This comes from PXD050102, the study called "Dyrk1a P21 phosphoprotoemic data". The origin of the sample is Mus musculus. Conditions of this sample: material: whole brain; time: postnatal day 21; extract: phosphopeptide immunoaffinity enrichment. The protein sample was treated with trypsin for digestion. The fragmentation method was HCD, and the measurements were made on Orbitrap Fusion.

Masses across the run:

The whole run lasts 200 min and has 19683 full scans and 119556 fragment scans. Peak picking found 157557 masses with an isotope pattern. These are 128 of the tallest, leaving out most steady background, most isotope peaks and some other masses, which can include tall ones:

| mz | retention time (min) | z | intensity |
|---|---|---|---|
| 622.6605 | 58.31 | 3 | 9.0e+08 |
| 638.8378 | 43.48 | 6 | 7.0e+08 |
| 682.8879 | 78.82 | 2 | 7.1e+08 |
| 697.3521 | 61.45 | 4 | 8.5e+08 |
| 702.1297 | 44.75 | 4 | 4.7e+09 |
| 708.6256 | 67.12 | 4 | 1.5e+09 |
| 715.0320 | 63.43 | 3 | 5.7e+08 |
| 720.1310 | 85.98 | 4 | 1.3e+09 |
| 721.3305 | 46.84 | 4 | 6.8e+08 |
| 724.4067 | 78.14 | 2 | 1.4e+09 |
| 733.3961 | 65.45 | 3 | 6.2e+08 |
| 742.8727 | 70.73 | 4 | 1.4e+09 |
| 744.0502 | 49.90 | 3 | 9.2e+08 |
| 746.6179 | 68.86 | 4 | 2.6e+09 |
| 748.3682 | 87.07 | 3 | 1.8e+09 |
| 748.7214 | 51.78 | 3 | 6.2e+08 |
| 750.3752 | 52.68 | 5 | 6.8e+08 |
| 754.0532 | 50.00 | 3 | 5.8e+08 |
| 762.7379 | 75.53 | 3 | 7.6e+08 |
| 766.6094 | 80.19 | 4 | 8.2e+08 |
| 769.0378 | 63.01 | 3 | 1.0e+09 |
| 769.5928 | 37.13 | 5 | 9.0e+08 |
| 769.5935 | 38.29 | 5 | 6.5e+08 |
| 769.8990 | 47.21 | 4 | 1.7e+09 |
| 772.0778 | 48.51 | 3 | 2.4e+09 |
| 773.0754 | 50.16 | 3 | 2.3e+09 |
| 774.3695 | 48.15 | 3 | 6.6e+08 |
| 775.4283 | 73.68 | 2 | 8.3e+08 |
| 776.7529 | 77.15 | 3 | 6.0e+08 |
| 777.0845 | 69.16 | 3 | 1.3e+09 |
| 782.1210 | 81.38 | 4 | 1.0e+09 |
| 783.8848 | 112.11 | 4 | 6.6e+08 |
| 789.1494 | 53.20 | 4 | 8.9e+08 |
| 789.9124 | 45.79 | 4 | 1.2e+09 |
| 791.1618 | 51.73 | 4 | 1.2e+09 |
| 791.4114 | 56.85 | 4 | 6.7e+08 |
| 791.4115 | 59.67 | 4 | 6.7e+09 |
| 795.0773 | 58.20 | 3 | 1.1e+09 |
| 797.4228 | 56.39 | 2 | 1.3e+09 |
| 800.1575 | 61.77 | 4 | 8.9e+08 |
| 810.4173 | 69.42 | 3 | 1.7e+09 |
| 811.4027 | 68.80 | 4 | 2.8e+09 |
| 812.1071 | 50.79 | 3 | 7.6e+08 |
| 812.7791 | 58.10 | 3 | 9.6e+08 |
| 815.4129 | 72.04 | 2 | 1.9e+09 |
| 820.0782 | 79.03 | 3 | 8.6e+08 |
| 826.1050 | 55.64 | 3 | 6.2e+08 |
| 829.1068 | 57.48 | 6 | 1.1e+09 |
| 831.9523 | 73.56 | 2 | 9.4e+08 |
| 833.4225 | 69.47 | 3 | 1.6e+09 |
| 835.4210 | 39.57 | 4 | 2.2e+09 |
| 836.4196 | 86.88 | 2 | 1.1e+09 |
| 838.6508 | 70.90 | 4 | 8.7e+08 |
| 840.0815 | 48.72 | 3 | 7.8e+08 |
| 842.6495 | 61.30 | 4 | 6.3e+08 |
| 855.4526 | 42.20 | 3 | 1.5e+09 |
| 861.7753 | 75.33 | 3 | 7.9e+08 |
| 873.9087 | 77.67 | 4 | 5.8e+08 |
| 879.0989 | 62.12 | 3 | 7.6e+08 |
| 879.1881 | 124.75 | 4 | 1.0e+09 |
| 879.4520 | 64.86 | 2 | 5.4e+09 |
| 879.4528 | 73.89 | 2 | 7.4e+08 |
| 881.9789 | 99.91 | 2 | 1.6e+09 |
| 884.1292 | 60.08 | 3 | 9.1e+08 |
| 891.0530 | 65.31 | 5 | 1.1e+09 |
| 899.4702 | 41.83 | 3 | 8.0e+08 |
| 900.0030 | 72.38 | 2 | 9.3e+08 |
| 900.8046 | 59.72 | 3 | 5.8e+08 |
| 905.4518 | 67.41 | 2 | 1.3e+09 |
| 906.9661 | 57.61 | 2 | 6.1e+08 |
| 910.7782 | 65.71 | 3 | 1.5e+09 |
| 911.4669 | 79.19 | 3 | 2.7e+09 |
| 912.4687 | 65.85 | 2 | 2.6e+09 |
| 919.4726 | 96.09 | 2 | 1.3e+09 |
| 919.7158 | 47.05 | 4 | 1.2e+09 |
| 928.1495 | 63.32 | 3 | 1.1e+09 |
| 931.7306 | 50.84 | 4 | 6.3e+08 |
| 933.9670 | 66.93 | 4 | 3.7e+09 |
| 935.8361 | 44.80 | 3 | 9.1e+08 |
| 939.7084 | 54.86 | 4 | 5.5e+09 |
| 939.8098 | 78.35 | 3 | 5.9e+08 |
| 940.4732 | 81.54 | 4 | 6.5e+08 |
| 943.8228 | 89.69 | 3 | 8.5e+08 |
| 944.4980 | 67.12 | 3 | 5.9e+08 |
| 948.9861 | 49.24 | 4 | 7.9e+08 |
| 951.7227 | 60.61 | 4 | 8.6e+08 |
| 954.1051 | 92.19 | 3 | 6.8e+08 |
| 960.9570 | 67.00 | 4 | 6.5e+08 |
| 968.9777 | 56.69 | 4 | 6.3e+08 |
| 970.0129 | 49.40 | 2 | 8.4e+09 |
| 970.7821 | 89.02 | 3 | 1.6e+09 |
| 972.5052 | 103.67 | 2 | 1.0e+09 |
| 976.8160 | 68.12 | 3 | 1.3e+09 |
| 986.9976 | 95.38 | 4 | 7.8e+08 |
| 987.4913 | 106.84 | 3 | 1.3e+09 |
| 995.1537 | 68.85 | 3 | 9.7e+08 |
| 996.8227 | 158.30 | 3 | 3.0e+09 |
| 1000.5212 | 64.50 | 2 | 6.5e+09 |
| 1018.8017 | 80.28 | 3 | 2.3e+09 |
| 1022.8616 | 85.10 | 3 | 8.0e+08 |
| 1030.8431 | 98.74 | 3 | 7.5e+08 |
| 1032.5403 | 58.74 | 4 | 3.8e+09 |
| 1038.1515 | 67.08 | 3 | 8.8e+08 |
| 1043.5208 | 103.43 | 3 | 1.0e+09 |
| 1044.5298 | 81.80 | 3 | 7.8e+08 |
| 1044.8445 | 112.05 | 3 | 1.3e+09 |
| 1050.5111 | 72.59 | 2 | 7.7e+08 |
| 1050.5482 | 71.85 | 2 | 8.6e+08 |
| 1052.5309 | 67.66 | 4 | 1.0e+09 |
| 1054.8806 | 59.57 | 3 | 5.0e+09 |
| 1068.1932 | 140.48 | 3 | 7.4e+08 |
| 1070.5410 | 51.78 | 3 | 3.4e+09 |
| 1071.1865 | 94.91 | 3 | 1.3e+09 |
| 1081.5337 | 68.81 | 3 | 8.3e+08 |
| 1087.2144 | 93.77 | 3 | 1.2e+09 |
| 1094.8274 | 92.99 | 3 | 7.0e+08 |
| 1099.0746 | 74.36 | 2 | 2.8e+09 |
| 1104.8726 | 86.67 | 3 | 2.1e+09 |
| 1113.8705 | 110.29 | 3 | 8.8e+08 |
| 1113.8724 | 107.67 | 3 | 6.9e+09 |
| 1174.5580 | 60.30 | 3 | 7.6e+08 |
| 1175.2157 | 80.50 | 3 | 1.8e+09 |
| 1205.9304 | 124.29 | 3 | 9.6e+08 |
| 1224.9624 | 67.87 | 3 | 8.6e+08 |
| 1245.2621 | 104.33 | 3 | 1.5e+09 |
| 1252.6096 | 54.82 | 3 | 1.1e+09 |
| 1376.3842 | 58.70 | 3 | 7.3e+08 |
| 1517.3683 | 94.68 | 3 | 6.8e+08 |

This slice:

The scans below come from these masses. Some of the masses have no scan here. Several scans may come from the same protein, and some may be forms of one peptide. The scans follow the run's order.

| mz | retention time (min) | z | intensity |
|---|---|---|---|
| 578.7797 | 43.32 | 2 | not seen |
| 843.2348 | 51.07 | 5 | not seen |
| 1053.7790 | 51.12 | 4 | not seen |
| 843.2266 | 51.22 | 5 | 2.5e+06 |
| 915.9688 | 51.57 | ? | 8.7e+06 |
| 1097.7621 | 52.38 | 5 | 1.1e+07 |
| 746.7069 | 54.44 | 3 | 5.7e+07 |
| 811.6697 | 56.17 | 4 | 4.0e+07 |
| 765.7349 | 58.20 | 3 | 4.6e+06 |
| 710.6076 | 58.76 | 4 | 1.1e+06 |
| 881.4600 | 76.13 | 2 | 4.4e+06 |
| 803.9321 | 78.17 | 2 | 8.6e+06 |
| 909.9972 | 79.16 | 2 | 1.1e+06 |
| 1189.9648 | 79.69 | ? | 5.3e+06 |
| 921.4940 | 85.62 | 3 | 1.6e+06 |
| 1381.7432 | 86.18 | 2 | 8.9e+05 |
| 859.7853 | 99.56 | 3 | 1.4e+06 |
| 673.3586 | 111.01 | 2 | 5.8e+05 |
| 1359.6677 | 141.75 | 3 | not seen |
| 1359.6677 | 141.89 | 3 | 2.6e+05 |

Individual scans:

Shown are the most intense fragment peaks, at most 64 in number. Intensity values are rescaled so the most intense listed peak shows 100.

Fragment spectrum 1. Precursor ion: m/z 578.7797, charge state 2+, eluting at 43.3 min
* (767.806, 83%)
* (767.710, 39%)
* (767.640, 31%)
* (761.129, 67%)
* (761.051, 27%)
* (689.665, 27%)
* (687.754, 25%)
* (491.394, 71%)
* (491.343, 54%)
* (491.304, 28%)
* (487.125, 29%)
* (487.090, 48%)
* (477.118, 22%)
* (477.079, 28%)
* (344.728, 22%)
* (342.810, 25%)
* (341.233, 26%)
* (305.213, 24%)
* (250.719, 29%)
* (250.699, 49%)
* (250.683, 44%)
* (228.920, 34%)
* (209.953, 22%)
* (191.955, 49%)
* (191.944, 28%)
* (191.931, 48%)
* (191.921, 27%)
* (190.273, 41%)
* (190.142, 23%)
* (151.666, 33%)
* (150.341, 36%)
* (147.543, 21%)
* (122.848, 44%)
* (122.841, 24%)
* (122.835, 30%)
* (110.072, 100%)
Putative IDs: unknown

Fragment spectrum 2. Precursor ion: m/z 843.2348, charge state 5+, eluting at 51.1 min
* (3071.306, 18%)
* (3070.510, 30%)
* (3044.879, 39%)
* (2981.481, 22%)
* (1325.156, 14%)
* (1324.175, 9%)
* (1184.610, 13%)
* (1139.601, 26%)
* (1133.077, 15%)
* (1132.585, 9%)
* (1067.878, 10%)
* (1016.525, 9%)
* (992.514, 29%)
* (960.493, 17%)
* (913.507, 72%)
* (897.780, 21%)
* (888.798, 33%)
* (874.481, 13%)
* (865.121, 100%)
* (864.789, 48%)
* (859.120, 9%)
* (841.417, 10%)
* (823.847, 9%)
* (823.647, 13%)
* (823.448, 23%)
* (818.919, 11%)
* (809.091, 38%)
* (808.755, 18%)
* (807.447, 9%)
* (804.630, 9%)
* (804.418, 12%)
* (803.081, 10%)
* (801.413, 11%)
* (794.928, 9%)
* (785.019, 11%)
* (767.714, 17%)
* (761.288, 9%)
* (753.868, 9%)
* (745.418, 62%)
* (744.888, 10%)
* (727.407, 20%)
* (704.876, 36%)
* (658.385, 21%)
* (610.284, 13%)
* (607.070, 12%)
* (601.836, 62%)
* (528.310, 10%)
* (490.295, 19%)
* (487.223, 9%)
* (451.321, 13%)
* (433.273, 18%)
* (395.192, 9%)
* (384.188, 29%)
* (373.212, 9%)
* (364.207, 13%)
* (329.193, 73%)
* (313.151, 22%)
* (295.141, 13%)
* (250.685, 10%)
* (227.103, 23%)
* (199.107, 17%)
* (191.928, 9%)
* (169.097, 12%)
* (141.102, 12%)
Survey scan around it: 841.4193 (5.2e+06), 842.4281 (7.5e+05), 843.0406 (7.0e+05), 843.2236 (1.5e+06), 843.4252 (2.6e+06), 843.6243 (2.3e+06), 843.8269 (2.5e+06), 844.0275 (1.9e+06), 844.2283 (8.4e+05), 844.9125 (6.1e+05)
Putative IDs:
* (tmtpro)-QGPASPAPEPSQAPAPPSPTRPAPDHS(ph)PPLTRPPDGPR, 85%
Protein: Nitric oxide synthase 3 (Nos3, P70313)
What each peak is: 329.193 = y3; 601.836 = y11²⁺; 753.868 = y13²⁺; 841.417 = y23³⁺; 433.273 = b1; 490.295 = b2; 658.385 = b4; 745.418 = b5; 913.507 = b7; 1139.601 = b9; 704.876 = y13-H3PO4²⁺; 727.407 = b5-H2O; 295.141 = internal PSQ-H2O; 313.151 = internal PSQ; 384.188 = internal PSQA; 395.192 = internal PAPE; 610.284 = internal PEPSQA

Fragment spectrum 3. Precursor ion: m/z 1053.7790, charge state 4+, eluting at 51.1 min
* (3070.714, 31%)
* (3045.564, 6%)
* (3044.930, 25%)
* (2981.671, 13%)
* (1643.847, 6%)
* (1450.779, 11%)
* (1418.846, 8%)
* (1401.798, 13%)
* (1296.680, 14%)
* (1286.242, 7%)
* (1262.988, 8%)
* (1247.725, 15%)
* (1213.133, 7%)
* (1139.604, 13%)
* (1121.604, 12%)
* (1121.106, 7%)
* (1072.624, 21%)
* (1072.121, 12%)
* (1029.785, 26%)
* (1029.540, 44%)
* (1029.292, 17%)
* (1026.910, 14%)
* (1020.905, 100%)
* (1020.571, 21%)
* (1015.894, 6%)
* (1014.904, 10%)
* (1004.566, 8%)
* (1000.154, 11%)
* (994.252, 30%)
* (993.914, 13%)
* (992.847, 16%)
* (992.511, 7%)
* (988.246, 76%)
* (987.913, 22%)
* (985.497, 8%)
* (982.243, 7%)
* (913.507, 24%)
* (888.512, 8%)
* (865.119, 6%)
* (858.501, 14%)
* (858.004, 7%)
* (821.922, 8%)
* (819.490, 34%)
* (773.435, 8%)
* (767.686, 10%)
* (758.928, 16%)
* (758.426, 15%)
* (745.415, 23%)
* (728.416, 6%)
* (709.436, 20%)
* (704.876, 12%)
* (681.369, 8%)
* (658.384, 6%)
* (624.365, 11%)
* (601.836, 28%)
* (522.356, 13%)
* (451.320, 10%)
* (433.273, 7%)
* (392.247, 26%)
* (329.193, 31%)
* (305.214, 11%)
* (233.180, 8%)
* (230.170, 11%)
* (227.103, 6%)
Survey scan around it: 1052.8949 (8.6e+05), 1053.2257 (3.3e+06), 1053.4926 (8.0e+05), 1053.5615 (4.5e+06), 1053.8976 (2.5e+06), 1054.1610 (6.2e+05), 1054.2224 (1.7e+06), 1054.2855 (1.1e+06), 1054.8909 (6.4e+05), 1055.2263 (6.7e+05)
The same neutral mass as scan 2, at another charge and at about the same time. Recurring here: scan 2's b1, b4, b5, b7, b9, y3 and y11²⁺.
Putative IDs:
* (tmtpro)-QGPASPAPEPSQAPAPPSPTRPAPDHS(ph)PPLTRPPDGPR, 55%
Protein: Nitric oxide synthase 3 (Nos3, P70313), if the peptide is right
What each peak is: 329.193 = y3; 601.836 = y11²⁺; 433.273 = b1; 658.384 = b4; 745.415 = b5; 913.507 = b7; 1139.604 = b9; 704.876 = y13-H3PO4²⁺; 1296.680 = y25-H3PO4²⁺; 1029.292 = parent-H3PO4⁴⁺; 305.214 = tag ion; 1029.540 = parent-H3PO4⁴⁺ 13C; 1029.785 = parent-H3PO4⁴⁺ 13C2

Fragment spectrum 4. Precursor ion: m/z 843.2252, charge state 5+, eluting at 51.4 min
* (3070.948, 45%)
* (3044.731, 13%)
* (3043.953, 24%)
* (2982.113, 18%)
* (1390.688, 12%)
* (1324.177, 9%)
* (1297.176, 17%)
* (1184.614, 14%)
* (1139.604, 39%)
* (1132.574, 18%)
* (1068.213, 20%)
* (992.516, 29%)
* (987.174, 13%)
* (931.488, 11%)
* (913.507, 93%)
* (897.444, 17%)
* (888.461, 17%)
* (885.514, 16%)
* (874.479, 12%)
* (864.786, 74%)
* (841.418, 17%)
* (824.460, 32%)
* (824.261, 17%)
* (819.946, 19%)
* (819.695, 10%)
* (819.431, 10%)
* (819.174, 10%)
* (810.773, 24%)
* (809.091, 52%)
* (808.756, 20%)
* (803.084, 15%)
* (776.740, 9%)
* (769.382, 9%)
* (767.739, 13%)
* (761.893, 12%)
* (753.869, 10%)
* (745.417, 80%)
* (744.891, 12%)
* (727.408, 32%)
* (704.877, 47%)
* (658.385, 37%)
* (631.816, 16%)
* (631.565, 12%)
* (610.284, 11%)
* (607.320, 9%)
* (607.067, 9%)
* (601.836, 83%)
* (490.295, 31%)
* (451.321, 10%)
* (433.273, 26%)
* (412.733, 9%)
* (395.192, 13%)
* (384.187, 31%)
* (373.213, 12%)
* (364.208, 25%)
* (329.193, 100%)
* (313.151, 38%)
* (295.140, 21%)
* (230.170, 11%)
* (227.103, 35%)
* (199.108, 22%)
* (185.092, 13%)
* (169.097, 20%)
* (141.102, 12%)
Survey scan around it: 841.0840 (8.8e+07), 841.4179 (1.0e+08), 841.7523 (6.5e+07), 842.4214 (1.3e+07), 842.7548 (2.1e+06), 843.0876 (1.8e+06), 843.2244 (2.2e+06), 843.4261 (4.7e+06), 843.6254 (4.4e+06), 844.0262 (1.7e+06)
Same precursor as scan 2 and at about the same time. Shared peaks include that scan's b4, b5, b7, b9, y3, y11²⁺, y13²⁺ and y23³⁺.
Putative IDs:
* (tmtpro)-QGPASPAPEPSQAPAPPSPTRPAPDHS(ph)PPLTRPPDGPR, 85%
Protein: Nitric oxide synthase 3 (Nos3, P70313)
What each peak is: 329.193 = y3; 601.836 = y11²⁺; 753.869 = y13²⁺; 841.418 = y23³⁺; 897.444 = y25³⁺; 433.273 = b1; 490.295 = b2; 658.385 = b4; 745.417 = b5; 913.507 = b7; 1139.604 = b9; 704.877 = y13-H3PO4²⁺; 727.408 = b5-H2O; 824.460 = b6-H2O; 885.514 = a7; 141.102 = internal PA-CO; 169.097 = internal PA; 185.092 = internal SP; 199.108 = internal PT; 227.103 = internal PE; 295.140 = internal PSQ-H2O; 313.151 = internal PSQ; 384.187 = internal PSQA; 395.192 = internal PAPE; 610.284 = internal PEPSQA

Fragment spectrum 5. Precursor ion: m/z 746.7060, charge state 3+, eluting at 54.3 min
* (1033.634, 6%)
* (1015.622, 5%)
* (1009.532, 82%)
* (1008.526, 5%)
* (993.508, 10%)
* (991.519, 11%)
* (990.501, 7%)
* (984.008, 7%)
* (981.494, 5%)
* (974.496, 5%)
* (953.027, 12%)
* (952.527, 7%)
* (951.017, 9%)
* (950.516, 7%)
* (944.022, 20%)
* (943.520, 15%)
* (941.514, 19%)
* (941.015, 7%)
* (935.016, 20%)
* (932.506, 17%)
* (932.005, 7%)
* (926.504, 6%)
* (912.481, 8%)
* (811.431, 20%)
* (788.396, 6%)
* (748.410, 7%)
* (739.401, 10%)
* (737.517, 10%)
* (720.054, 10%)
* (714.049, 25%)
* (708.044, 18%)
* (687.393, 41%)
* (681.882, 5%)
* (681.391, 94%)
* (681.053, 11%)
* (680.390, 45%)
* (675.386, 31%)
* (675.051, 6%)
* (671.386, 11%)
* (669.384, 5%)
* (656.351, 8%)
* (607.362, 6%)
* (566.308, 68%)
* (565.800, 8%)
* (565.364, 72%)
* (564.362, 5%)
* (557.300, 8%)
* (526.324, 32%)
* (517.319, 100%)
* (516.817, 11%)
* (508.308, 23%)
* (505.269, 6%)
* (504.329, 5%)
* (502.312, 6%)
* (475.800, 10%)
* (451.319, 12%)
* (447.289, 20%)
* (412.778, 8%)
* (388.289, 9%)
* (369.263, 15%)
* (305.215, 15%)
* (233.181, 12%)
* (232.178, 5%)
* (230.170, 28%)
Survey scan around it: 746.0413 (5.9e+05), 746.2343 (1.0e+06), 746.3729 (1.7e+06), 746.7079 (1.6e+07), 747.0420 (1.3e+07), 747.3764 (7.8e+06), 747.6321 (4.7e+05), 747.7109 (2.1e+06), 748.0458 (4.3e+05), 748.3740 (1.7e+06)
Putative IDs: unassigned

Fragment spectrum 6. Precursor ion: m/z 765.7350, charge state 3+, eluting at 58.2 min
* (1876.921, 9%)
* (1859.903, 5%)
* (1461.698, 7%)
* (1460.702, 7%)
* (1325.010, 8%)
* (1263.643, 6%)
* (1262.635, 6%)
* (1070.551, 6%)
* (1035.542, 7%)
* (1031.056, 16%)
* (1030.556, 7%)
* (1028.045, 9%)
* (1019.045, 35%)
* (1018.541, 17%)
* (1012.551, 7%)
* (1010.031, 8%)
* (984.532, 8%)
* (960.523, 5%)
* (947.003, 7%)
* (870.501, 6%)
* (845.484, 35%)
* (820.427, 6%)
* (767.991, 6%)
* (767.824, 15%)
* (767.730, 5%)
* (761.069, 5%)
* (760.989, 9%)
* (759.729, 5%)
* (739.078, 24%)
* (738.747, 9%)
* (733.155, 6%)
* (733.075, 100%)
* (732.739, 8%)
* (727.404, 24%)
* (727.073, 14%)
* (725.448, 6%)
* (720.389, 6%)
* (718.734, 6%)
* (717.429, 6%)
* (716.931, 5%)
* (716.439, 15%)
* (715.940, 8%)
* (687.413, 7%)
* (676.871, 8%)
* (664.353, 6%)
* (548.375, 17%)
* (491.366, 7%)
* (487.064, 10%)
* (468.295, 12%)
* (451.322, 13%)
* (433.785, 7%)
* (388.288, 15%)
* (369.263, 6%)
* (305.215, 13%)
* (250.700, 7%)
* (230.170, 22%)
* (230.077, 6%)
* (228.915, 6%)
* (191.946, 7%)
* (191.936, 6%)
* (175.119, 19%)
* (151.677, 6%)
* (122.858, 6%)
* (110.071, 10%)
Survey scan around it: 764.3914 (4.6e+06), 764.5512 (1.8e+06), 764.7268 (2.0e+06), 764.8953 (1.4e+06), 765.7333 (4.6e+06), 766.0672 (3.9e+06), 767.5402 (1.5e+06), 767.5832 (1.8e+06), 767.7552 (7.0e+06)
Putative IDs:
* (tmtpro)-K(tmtpro)ES(ph)SNTDSAGALGTLR, 98%
Protein: Nitric oxide synthase 3 (Nos3, P70313)
What each peak is: 175.119 = y1; 687.413 = y7; 845.484 = y9; 960.523 = y10; 1262.635 = y13; 369.263 = b1²⁺; 433.785 = b2²⁺; 1460.702 = y15-H3PO4; 468.295 = b3-H3PO4²⁺; 676.871 = b7-H3PO4²⁺; 720.389 = b8-H3PO4²⁺; 733.075 = parent-H3PO4³⁺; 759.729 = parent-H2O³⁺; 305.215 = tag ion; 1263.643 = y13 13C; 1461.698 = y15-H3PO4 13C

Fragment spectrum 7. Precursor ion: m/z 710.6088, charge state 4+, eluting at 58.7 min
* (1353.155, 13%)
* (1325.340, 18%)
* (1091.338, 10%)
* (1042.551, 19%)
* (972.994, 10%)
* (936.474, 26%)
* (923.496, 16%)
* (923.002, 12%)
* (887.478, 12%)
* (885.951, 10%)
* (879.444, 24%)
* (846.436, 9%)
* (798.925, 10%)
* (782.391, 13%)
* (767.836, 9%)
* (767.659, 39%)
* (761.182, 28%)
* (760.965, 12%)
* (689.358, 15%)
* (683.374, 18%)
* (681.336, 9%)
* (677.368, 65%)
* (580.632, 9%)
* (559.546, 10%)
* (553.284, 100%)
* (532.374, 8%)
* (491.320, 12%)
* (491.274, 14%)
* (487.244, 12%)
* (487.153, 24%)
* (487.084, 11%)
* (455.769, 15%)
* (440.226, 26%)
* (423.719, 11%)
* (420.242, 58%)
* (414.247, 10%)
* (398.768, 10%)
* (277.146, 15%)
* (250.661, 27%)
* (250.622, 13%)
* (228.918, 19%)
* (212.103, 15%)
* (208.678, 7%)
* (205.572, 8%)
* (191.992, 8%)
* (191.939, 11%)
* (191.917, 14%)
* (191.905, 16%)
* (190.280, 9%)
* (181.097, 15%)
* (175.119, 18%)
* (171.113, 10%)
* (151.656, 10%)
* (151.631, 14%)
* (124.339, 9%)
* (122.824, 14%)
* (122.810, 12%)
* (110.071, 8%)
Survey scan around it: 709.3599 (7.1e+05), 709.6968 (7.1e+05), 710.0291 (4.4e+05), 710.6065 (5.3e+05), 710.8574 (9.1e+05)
Putative IDs:
* (tmtpro)-DPNQSLT(ph)PTHVTLTAPTQPSGHR, 75%
* (tmtpro)-DPNQSLTPT(ph)HVTLTAPTQPSGHR, 10%
Same sequence; the site is what is uncertain.
Protein: Mitogen-activated protein kinase kinase kinase 9 (Map3k9, Q3U1V8)
What each peak is, taking the likeliest candidate: 175.119 = y1; 553.284 = y5; 277.146 = y5²⁺; 782.391 = y7; 879.444 = y8; 440.226 = y8²⁺; 420.242 = b1; 846.436 = b5; 1042.551 = b7-H3PO4; 689.358 = b10-H3PO4²⁺; 936.474 = b14-H2O²⁺; 110.071 = imm(H)

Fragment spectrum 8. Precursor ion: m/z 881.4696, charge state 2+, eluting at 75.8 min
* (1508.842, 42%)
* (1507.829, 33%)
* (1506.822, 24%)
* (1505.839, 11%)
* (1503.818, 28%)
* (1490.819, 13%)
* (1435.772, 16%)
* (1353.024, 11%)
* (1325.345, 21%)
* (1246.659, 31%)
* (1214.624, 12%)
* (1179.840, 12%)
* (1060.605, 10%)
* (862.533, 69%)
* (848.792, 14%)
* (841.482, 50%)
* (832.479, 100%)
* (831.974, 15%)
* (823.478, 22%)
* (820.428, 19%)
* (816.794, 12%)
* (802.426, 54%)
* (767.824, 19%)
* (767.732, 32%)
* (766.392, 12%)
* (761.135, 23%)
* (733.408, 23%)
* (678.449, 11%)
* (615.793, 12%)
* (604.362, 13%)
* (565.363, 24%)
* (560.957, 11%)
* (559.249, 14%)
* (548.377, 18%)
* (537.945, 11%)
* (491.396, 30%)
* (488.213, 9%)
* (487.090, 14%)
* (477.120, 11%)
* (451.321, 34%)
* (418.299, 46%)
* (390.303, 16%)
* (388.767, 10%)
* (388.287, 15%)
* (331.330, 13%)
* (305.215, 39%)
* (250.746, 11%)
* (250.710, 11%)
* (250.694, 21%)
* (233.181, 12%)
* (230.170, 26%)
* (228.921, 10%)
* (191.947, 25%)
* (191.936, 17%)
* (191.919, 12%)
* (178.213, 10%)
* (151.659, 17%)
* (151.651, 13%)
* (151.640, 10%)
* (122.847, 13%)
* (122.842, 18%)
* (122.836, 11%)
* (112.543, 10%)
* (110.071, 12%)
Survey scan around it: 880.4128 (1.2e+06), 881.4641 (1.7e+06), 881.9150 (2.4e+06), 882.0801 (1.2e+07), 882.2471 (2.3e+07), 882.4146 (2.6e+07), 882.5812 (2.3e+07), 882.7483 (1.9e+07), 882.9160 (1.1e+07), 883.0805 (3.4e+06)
Putative IDs:
* (tmtpro)-LGEES(ph)PSLNK(tmtpro), 98%
Protein: tRNA-dihydrouridine(20) synthase [NAD(P)+]-like (Dus2, Q9D7B1)
What each peak is: 451.321 = y1; 565.363 = y2; 678.449 = y3; 862.533 = y5; 418.299 = b1; 604.362 = b3; 733.408 = b4; 1060.605 = y7-H3PO4; 1246.659 = y9-H3PO4; 802.426 = b5-H3PO4; 390.303 = a1; 832.479 = parent-H3PO4²⁺; 305.215 = tag ion

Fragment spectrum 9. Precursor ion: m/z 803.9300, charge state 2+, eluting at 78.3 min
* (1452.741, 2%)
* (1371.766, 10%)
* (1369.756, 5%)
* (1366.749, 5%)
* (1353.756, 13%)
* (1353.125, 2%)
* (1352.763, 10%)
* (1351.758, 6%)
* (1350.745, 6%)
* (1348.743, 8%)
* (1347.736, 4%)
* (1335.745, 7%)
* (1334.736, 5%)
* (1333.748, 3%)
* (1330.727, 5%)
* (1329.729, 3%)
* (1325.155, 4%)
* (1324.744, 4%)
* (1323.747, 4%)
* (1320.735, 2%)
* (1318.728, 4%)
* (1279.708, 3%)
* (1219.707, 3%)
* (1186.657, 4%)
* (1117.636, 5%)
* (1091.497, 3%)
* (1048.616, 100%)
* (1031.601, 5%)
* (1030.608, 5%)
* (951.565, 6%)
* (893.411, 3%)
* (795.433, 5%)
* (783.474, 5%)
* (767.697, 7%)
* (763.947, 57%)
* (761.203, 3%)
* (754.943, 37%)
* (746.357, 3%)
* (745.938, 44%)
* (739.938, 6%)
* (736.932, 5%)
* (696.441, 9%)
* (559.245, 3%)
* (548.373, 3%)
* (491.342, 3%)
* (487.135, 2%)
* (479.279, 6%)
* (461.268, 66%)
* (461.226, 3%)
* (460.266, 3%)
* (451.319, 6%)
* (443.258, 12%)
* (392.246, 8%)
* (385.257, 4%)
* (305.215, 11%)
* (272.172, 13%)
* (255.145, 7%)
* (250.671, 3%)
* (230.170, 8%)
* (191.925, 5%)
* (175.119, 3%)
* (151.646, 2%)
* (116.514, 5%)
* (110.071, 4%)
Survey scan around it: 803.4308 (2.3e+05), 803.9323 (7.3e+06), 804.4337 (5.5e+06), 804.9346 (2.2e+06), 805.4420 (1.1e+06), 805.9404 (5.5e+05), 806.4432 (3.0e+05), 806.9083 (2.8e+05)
Putative IDs:
* (tmtpro)-SS(ph)PPASPTIIPR, 99%
Protein: Mitogen-activated protein kinase kinase kinase 9 (Map3k9, Q3U1V8)
What each peak is: 175.119 = y1; 272.172 = y2; 385.257 = y3; 696.441 = y6; 783.474 = y7; 951.565 = y9; 1048.616 = y10; 392.246 = b1; 559.245 = b2; 255.145 = y2-NH3; 1030.608 = y10-H2O; 1117.636 = y11-H3PO4; 461.268 = b2-H3PO4; 893.411 = b6-H2O; 754.943 = parent-H3PO4²⁺; 305.215 = tag ion

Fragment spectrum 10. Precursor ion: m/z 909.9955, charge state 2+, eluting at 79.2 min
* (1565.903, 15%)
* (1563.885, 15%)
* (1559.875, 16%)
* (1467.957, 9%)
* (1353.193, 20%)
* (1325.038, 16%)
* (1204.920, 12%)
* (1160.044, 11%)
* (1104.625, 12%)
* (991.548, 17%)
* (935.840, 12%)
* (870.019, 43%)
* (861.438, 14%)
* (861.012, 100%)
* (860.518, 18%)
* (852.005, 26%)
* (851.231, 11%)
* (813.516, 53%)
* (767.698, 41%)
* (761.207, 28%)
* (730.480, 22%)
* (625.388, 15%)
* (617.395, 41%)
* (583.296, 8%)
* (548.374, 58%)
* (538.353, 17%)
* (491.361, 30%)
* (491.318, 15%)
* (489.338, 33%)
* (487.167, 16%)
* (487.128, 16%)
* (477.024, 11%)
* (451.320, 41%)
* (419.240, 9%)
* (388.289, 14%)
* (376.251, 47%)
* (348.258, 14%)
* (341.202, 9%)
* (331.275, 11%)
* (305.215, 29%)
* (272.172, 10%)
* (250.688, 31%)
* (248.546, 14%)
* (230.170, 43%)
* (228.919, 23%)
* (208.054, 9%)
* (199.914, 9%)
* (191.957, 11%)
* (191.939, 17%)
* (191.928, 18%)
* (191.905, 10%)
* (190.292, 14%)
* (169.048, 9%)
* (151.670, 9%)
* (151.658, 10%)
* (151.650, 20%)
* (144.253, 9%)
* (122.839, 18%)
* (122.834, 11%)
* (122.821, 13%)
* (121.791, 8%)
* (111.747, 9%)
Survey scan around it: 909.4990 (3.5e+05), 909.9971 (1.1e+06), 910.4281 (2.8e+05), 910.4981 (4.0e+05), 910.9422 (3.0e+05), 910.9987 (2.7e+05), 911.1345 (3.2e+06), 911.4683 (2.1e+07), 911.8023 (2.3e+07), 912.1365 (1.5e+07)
Putative IDs:
* (tmtpro)-AIQLT(ph)PGESSK(tmtpro), 99%
Protein: Mitogen-activated protein kinase kinase kinase 9 (Map3k9, Q3U1V8)
What each peak is: 451.320 = y1; 538.353 = y2; 625.388 = y3; 376.251 = b1; 489.338 = b2; 617.395 = b3; 730.480 = b4; 991.548 = y7-H3PO4; 1104.625 = y8-H3PO4; 813.516 = b5-H3PO4; 348.258 = a1; 861.012 = parent-H3PO4²⁺; 305.215 = tag ion

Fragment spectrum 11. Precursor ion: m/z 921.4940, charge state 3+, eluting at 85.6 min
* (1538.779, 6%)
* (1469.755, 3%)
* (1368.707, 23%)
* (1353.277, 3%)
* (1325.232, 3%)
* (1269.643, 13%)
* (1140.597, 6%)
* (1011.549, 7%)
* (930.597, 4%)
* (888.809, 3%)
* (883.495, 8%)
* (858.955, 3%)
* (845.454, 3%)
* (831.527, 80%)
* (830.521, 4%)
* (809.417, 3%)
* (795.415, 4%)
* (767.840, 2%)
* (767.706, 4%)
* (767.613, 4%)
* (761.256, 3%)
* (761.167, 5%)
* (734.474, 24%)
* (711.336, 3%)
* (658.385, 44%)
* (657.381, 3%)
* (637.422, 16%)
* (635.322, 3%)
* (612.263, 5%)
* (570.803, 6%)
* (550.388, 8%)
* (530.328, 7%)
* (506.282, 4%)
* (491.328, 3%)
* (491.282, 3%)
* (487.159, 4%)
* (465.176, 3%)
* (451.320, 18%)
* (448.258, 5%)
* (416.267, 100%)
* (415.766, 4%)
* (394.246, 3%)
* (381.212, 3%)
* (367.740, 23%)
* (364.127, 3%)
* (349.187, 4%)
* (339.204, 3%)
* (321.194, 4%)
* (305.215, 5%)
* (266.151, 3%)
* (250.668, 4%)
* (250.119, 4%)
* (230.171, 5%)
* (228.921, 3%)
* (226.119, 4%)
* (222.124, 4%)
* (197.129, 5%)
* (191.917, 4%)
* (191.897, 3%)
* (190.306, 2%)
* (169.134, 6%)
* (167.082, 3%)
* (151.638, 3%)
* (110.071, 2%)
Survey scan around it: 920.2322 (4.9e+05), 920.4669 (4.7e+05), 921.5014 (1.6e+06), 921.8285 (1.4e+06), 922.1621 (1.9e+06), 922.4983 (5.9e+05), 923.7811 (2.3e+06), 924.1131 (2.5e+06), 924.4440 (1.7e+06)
Putative IDs:
* (tmtpro)-PQQPQQEEVTS(ph)PVVPPSVK(tmtpro), 98%
Protein: Nuclear receptor-binding protein (Nrbp1, Q99J45)
What each peak is: 451.320 = y1; 550.388 = y2; 637.422 = y3; 734.474 = y4; 367.740 = y4²⁺; 831.527 = y5; 416.267 = y5²⁺; 930.597 = y6; 530.328 = b2; 658.385 = b3; 883.495 = b5; 1011.549 = b6; 1140.597 = b7; 1269.643 = b8; 1368.707 = b9; 1469.755 = b10; 1538.779 = b11-H3PO4; 169.134 = internal PV-CO; 197.129 = internal PV; 226.119 = internal QP; 364.127 = internal S(ph)PV; 381.212 = internal VPPS; 465.176 = internal VTS(ph)P; 612.263 = internal PQQEE; 711.336 = internal PQQEEV; 305.215 = tag ion

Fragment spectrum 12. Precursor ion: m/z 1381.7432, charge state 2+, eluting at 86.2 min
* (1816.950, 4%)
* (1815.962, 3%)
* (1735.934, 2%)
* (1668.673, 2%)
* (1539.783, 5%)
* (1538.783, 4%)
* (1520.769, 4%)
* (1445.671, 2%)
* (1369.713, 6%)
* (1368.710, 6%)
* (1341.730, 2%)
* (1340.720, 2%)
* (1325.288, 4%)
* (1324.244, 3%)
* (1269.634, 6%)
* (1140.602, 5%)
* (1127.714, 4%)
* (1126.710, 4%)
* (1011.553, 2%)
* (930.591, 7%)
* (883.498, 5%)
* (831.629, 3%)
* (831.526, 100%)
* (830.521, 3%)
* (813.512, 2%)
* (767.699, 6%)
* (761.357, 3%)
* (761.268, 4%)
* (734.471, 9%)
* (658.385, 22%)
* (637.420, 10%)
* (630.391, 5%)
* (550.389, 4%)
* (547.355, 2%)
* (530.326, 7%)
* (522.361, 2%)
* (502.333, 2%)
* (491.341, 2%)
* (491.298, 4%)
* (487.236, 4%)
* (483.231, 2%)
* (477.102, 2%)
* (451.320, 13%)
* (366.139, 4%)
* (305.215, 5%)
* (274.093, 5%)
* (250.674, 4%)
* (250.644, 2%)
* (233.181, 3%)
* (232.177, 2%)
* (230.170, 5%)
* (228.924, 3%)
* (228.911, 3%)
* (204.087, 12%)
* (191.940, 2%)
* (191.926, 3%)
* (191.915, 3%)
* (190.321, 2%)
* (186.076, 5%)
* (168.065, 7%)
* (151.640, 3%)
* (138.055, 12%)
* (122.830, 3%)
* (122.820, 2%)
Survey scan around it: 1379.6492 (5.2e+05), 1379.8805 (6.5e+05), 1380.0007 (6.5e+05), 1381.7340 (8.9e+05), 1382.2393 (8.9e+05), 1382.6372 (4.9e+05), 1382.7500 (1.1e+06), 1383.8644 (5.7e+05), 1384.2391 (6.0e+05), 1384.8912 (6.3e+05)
The same neutral mass as scan 11, at another charge. The peaks in common include scan 11's b8, b9, y1, y2, y3, y4, y5 and y6.
Putative IDs:
* (tmtpro)-PQQPQQEEVTS(ph)PVVPPSVK(tmtpro), 85%
* (tmtpro)-PQQPQQEEVT(ph)SPVVPPSVK(tmtpro), 10%
Same sequence; the site is what is uncertain.
Protein: Nuclear receptor-binding protein (Nrbp1, Q99J45)
What each peak is, taking the likeliest candidate: 451.320 = y1; 550.389 = y2; 637.420 = y3; 734.471 = y4; 831.526 = y5; 930.591 = y6; 1126.710 = y8; 530.326 = b2; 658.385 = b3; 883.498 = b5; 1011.553 = b6; 1140.602 = b7; 1269.634 = b8; 1368.710 = b9; 813.512 = y5-H2O; 1538.783 = b11-H3PO4; 502.333 = a2; 630.391 = a3; 1340.720 = a9; 305.215 = tag ion; 1127.714 = y8 13C; 1341.730 = a9 13C; 1369.713 = b9 13C; 1539.783 = b11-H3PO4 13C

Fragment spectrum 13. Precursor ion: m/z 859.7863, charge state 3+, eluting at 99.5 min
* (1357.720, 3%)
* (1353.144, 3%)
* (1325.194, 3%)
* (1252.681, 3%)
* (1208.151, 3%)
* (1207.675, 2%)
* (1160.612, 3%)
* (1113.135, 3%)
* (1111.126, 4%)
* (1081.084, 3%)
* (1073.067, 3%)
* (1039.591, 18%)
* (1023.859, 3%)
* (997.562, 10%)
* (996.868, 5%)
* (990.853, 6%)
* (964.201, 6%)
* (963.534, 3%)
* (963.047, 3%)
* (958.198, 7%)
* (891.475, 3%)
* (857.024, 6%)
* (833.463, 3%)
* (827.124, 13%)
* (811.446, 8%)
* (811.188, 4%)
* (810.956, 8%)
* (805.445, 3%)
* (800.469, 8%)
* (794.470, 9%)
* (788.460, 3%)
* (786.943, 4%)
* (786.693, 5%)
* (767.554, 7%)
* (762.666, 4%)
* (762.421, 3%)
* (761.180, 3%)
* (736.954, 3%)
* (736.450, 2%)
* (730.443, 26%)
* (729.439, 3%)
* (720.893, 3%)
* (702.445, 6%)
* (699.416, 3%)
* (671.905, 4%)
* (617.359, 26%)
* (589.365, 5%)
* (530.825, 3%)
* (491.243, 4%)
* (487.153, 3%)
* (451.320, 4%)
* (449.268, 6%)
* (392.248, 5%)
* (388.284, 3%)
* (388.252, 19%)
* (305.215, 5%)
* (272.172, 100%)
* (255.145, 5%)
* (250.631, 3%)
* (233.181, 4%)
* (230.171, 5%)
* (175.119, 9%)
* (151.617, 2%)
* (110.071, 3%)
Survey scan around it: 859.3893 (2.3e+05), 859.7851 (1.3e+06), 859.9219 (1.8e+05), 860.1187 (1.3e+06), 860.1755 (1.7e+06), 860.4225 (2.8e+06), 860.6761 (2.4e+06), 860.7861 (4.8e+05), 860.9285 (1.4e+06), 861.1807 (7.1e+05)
Putative IDs:
* (tmtpro)-T(ph)PS(ph)DGALK(tmtpro)PTAAPAVLGSR, 90%
Protein: Mitogen-activated protein kinase kinase kinase 9 (Map3k9, Q3U1V8)
What each peak is: 175.119 = y1; 699.416 = y7; 1039.591 = y11; 736.450 = y12²⁺; 857.024 = y15²⁺; 720.893 = b8-H3PO4²⁺; 827.124 = parent-H3PO4³⁺; 305.215 = tag ion; 736.954 = y12²⁺ 13C

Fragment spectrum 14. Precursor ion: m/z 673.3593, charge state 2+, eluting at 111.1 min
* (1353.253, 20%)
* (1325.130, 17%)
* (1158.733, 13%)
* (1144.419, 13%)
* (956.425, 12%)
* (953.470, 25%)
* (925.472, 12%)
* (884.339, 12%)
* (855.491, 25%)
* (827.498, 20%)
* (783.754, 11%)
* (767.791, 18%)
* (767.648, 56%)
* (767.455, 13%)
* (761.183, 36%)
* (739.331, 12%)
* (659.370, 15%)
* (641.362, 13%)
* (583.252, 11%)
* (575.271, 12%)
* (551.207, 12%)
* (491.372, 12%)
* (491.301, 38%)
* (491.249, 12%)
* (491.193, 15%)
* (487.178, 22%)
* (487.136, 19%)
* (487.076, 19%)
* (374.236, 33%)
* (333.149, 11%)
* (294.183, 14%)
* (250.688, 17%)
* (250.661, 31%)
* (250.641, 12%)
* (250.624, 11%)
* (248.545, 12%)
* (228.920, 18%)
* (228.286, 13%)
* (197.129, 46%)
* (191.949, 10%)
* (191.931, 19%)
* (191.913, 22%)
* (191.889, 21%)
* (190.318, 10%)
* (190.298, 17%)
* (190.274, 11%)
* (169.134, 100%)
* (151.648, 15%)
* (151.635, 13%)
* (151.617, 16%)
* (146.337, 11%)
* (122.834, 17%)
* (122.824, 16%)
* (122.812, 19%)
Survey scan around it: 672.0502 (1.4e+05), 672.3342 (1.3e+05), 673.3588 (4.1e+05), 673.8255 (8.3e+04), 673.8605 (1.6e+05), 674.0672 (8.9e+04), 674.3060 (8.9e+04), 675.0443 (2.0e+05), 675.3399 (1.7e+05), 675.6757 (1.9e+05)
Putative IDs: not identified

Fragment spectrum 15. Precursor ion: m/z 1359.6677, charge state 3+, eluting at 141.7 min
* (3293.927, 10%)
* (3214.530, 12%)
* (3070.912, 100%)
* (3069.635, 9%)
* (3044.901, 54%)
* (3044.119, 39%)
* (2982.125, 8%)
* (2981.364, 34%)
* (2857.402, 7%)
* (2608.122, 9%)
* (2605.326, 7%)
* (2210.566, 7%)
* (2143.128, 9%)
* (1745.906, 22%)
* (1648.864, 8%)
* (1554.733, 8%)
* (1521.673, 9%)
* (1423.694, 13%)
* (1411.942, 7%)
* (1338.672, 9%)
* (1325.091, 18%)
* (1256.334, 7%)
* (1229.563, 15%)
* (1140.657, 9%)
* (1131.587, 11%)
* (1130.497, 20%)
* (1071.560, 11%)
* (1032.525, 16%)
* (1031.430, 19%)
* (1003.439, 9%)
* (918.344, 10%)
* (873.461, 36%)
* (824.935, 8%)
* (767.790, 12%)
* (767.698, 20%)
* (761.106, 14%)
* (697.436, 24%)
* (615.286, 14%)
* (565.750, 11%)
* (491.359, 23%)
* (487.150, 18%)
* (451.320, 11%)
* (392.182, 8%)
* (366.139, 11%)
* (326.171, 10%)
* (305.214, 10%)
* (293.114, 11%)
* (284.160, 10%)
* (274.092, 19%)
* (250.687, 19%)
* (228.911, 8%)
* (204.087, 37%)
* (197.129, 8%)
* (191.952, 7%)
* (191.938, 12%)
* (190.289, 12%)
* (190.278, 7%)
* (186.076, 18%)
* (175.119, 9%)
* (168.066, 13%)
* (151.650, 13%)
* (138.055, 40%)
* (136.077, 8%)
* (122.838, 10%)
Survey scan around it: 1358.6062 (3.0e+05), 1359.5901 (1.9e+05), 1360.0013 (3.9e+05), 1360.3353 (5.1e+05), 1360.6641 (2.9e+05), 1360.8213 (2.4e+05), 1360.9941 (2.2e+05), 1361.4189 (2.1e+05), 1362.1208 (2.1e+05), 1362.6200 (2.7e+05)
Putative IDs:
* (tmtpro)-S(ph)DSDEIVVYEMPVSPVEAPPLTQC(cam)THNPLVNVR, 85%
Protein: Mitogen-activated protein kinase kinase kinase 9 (Map3k9, Q3U1V8)
What each peak is: 175.119 = y1; 697.436 = y6; 1648.864 = y14; 824.935 = y14²⁺; 1745.906 = y15; 873.461 = y15²⁺; 1071.560 = y19²⁺; 918.344 = b5; 1031.430 = b6; 1130.497 = b7; 1229.563 = b8; 1521.673 = b10; 1032.525 = b7-H3PO4; 1131.587 = b8-H3PO4; 1423.694 = b10-H3PO4; 1554.733 = b11-H3PO4; 1003.439 = a6; 284.160 = internal PVS; 326.171 = internal PVE; 392.182 = internal VYE; 136.077 = imm(Y); 305.214 = tag ion

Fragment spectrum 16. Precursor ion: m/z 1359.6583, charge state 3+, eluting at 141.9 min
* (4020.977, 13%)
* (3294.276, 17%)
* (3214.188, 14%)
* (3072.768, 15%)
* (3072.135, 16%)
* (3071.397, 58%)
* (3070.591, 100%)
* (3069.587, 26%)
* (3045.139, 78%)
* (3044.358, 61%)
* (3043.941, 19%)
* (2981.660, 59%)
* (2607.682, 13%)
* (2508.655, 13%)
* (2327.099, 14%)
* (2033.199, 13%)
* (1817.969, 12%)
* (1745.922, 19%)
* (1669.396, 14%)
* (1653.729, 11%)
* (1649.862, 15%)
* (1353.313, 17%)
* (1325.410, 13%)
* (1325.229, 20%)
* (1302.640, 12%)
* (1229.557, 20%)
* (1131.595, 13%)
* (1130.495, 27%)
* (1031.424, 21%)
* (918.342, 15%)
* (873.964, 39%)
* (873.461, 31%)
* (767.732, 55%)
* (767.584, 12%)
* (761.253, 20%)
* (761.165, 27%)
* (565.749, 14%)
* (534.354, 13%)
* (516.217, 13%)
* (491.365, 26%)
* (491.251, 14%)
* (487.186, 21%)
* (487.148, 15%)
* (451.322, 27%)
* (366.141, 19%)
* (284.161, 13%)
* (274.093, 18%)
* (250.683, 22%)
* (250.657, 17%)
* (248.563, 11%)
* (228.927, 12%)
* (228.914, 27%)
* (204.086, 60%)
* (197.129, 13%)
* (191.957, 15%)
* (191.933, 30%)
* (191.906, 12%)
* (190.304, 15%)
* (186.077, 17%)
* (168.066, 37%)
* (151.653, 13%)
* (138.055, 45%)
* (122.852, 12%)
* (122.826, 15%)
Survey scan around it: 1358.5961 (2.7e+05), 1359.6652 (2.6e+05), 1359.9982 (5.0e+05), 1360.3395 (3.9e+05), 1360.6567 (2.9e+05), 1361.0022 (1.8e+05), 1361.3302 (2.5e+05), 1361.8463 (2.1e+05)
The same precursor as scan 15 and at about the same time. Recurring here: scan 15's b5, b6, b7, b8, y15 and y15²⁺.
Putative IDs:
* (tmtpro)-S(ph)DSDEIVVYEMPVSPVEAPPLTQC(cam)THNPLVNVR, 50%
* (tmtpro)-SDS(ph)DEIVVYEMPVSPVEAPPLTQC(cam)THNPLVNVR, 10%
Same sequence; the site is what is uncertain.
Protein: Mitogen-activated protein kinase kinase kinase 9 (Map3k9, Q3U1V8), if the peptide is right
What each peak is, taking the likeliest candidate: 1745.922 = y15; 873.461 = y15²⁺; 918.342 = b5; 1031.424 = b6; 1130.495 = b7; 1229.557 = b8; 1131.595 = b8-H3PO4; 873.964 = y15²⁺ 13C

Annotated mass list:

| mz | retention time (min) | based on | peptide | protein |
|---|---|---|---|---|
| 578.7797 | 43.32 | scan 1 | unassigned | - |
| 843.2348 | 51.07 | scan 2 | (tmtpro)-QGPASPAPEPSQAPAPPSPTRPAPDHS(ph)PPLTRPPDGPR | Nos3 |
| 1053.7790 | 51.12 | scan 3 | (tmtpro)-QGPASPAPEPSQAPAPPSPTRPAPDHS(ph)PPLTRPPDGPR (uncertain) | Nos3, if the peptide is right |
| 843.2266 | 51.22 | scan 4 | (tmtpro)-QGPASPAPEPSQAPAPPSPTRPAPDHS(ph)PPLTRPPDGPR | Nos3 |
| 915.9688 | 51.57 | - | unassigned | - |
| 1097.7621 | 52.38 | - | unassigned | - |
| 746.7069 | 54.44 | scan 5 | unassigned | - |
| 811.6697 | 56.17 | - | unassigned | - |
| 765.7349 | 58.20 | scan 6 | (tmtpro)-K(tmtpro)ES(ph)SNTDSAGALGTLR | Nos3 |
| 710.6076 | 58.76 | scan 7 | (tmtpro)-DPNQSLT(ph)PTHVTLTAPTQPSGHR (site uncertain) | Map3k9 |
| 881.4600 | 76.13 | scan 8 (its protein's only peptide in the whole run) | (tmtpro)-LGEES(ph)PSLNK(tmtpro) | Dus2 (rests on one peptide) |
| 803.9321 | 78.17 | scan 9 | (tmtpro)-SS(ph)PPASPTIIPR | Map3k9 |
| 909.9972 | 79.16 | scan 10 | (tmtpro)-AIQLT(ph)PGESSK(tmtpro) | Map3k9 |
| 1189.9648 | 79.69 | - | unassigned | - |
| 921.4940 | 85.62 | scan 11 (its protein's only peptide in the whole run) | (tmtpro)-PQQPQQEEVTS(ph)PVVPPSVK(tmtpro) | Nrbp1 (rests on one peptide) |
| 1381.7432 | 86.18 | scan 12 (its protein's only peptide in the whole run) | (tmtpro)-PQQPQQEEVTS(ph)PVVPPSVK(tmtpro) (site uncertain) | Nrbp1 (rests on one peptide) |
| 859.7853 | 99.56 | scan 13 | (tmtpro)-T(ph)PS(ph)DGALK(tmtpro)PTAAPAVLGSR | Map3k9 |
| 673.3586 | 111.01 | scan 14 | unassigned | - |
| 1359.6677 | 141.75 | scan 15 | (tmtpro)-S(ph)DSDEIVVYEMPVSPVEAPPLTQC(cam)THNPLVNVR | Map3k9 |
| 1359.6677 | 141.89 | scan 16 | (tmtpro)-S(ph)DSDEIVVYEMPVSPVEAPPLTQC(cam)THNPLVNVR (uncertain) | Map3k9, if the peptide is right |

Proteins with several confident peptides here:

- Scans 2, 4 and 6: 2 peptides of Nitric oxide synthase 3 (Nos3, P70313). These scans cover residues 29-66 and 630-645 of its 1202 residues. Scan 3 may belong here too.
- Scans 7, 9, 10, 13 and 15: 5 peptides of Mitogen-activated protein kinase kinase kinase 9 (Map3k9, Q3U1V8). These scans cover residues 540-551, 554-564, 822-854, 861-883 and 885-903 of its 1077 residues. Scan 16 may belong here too.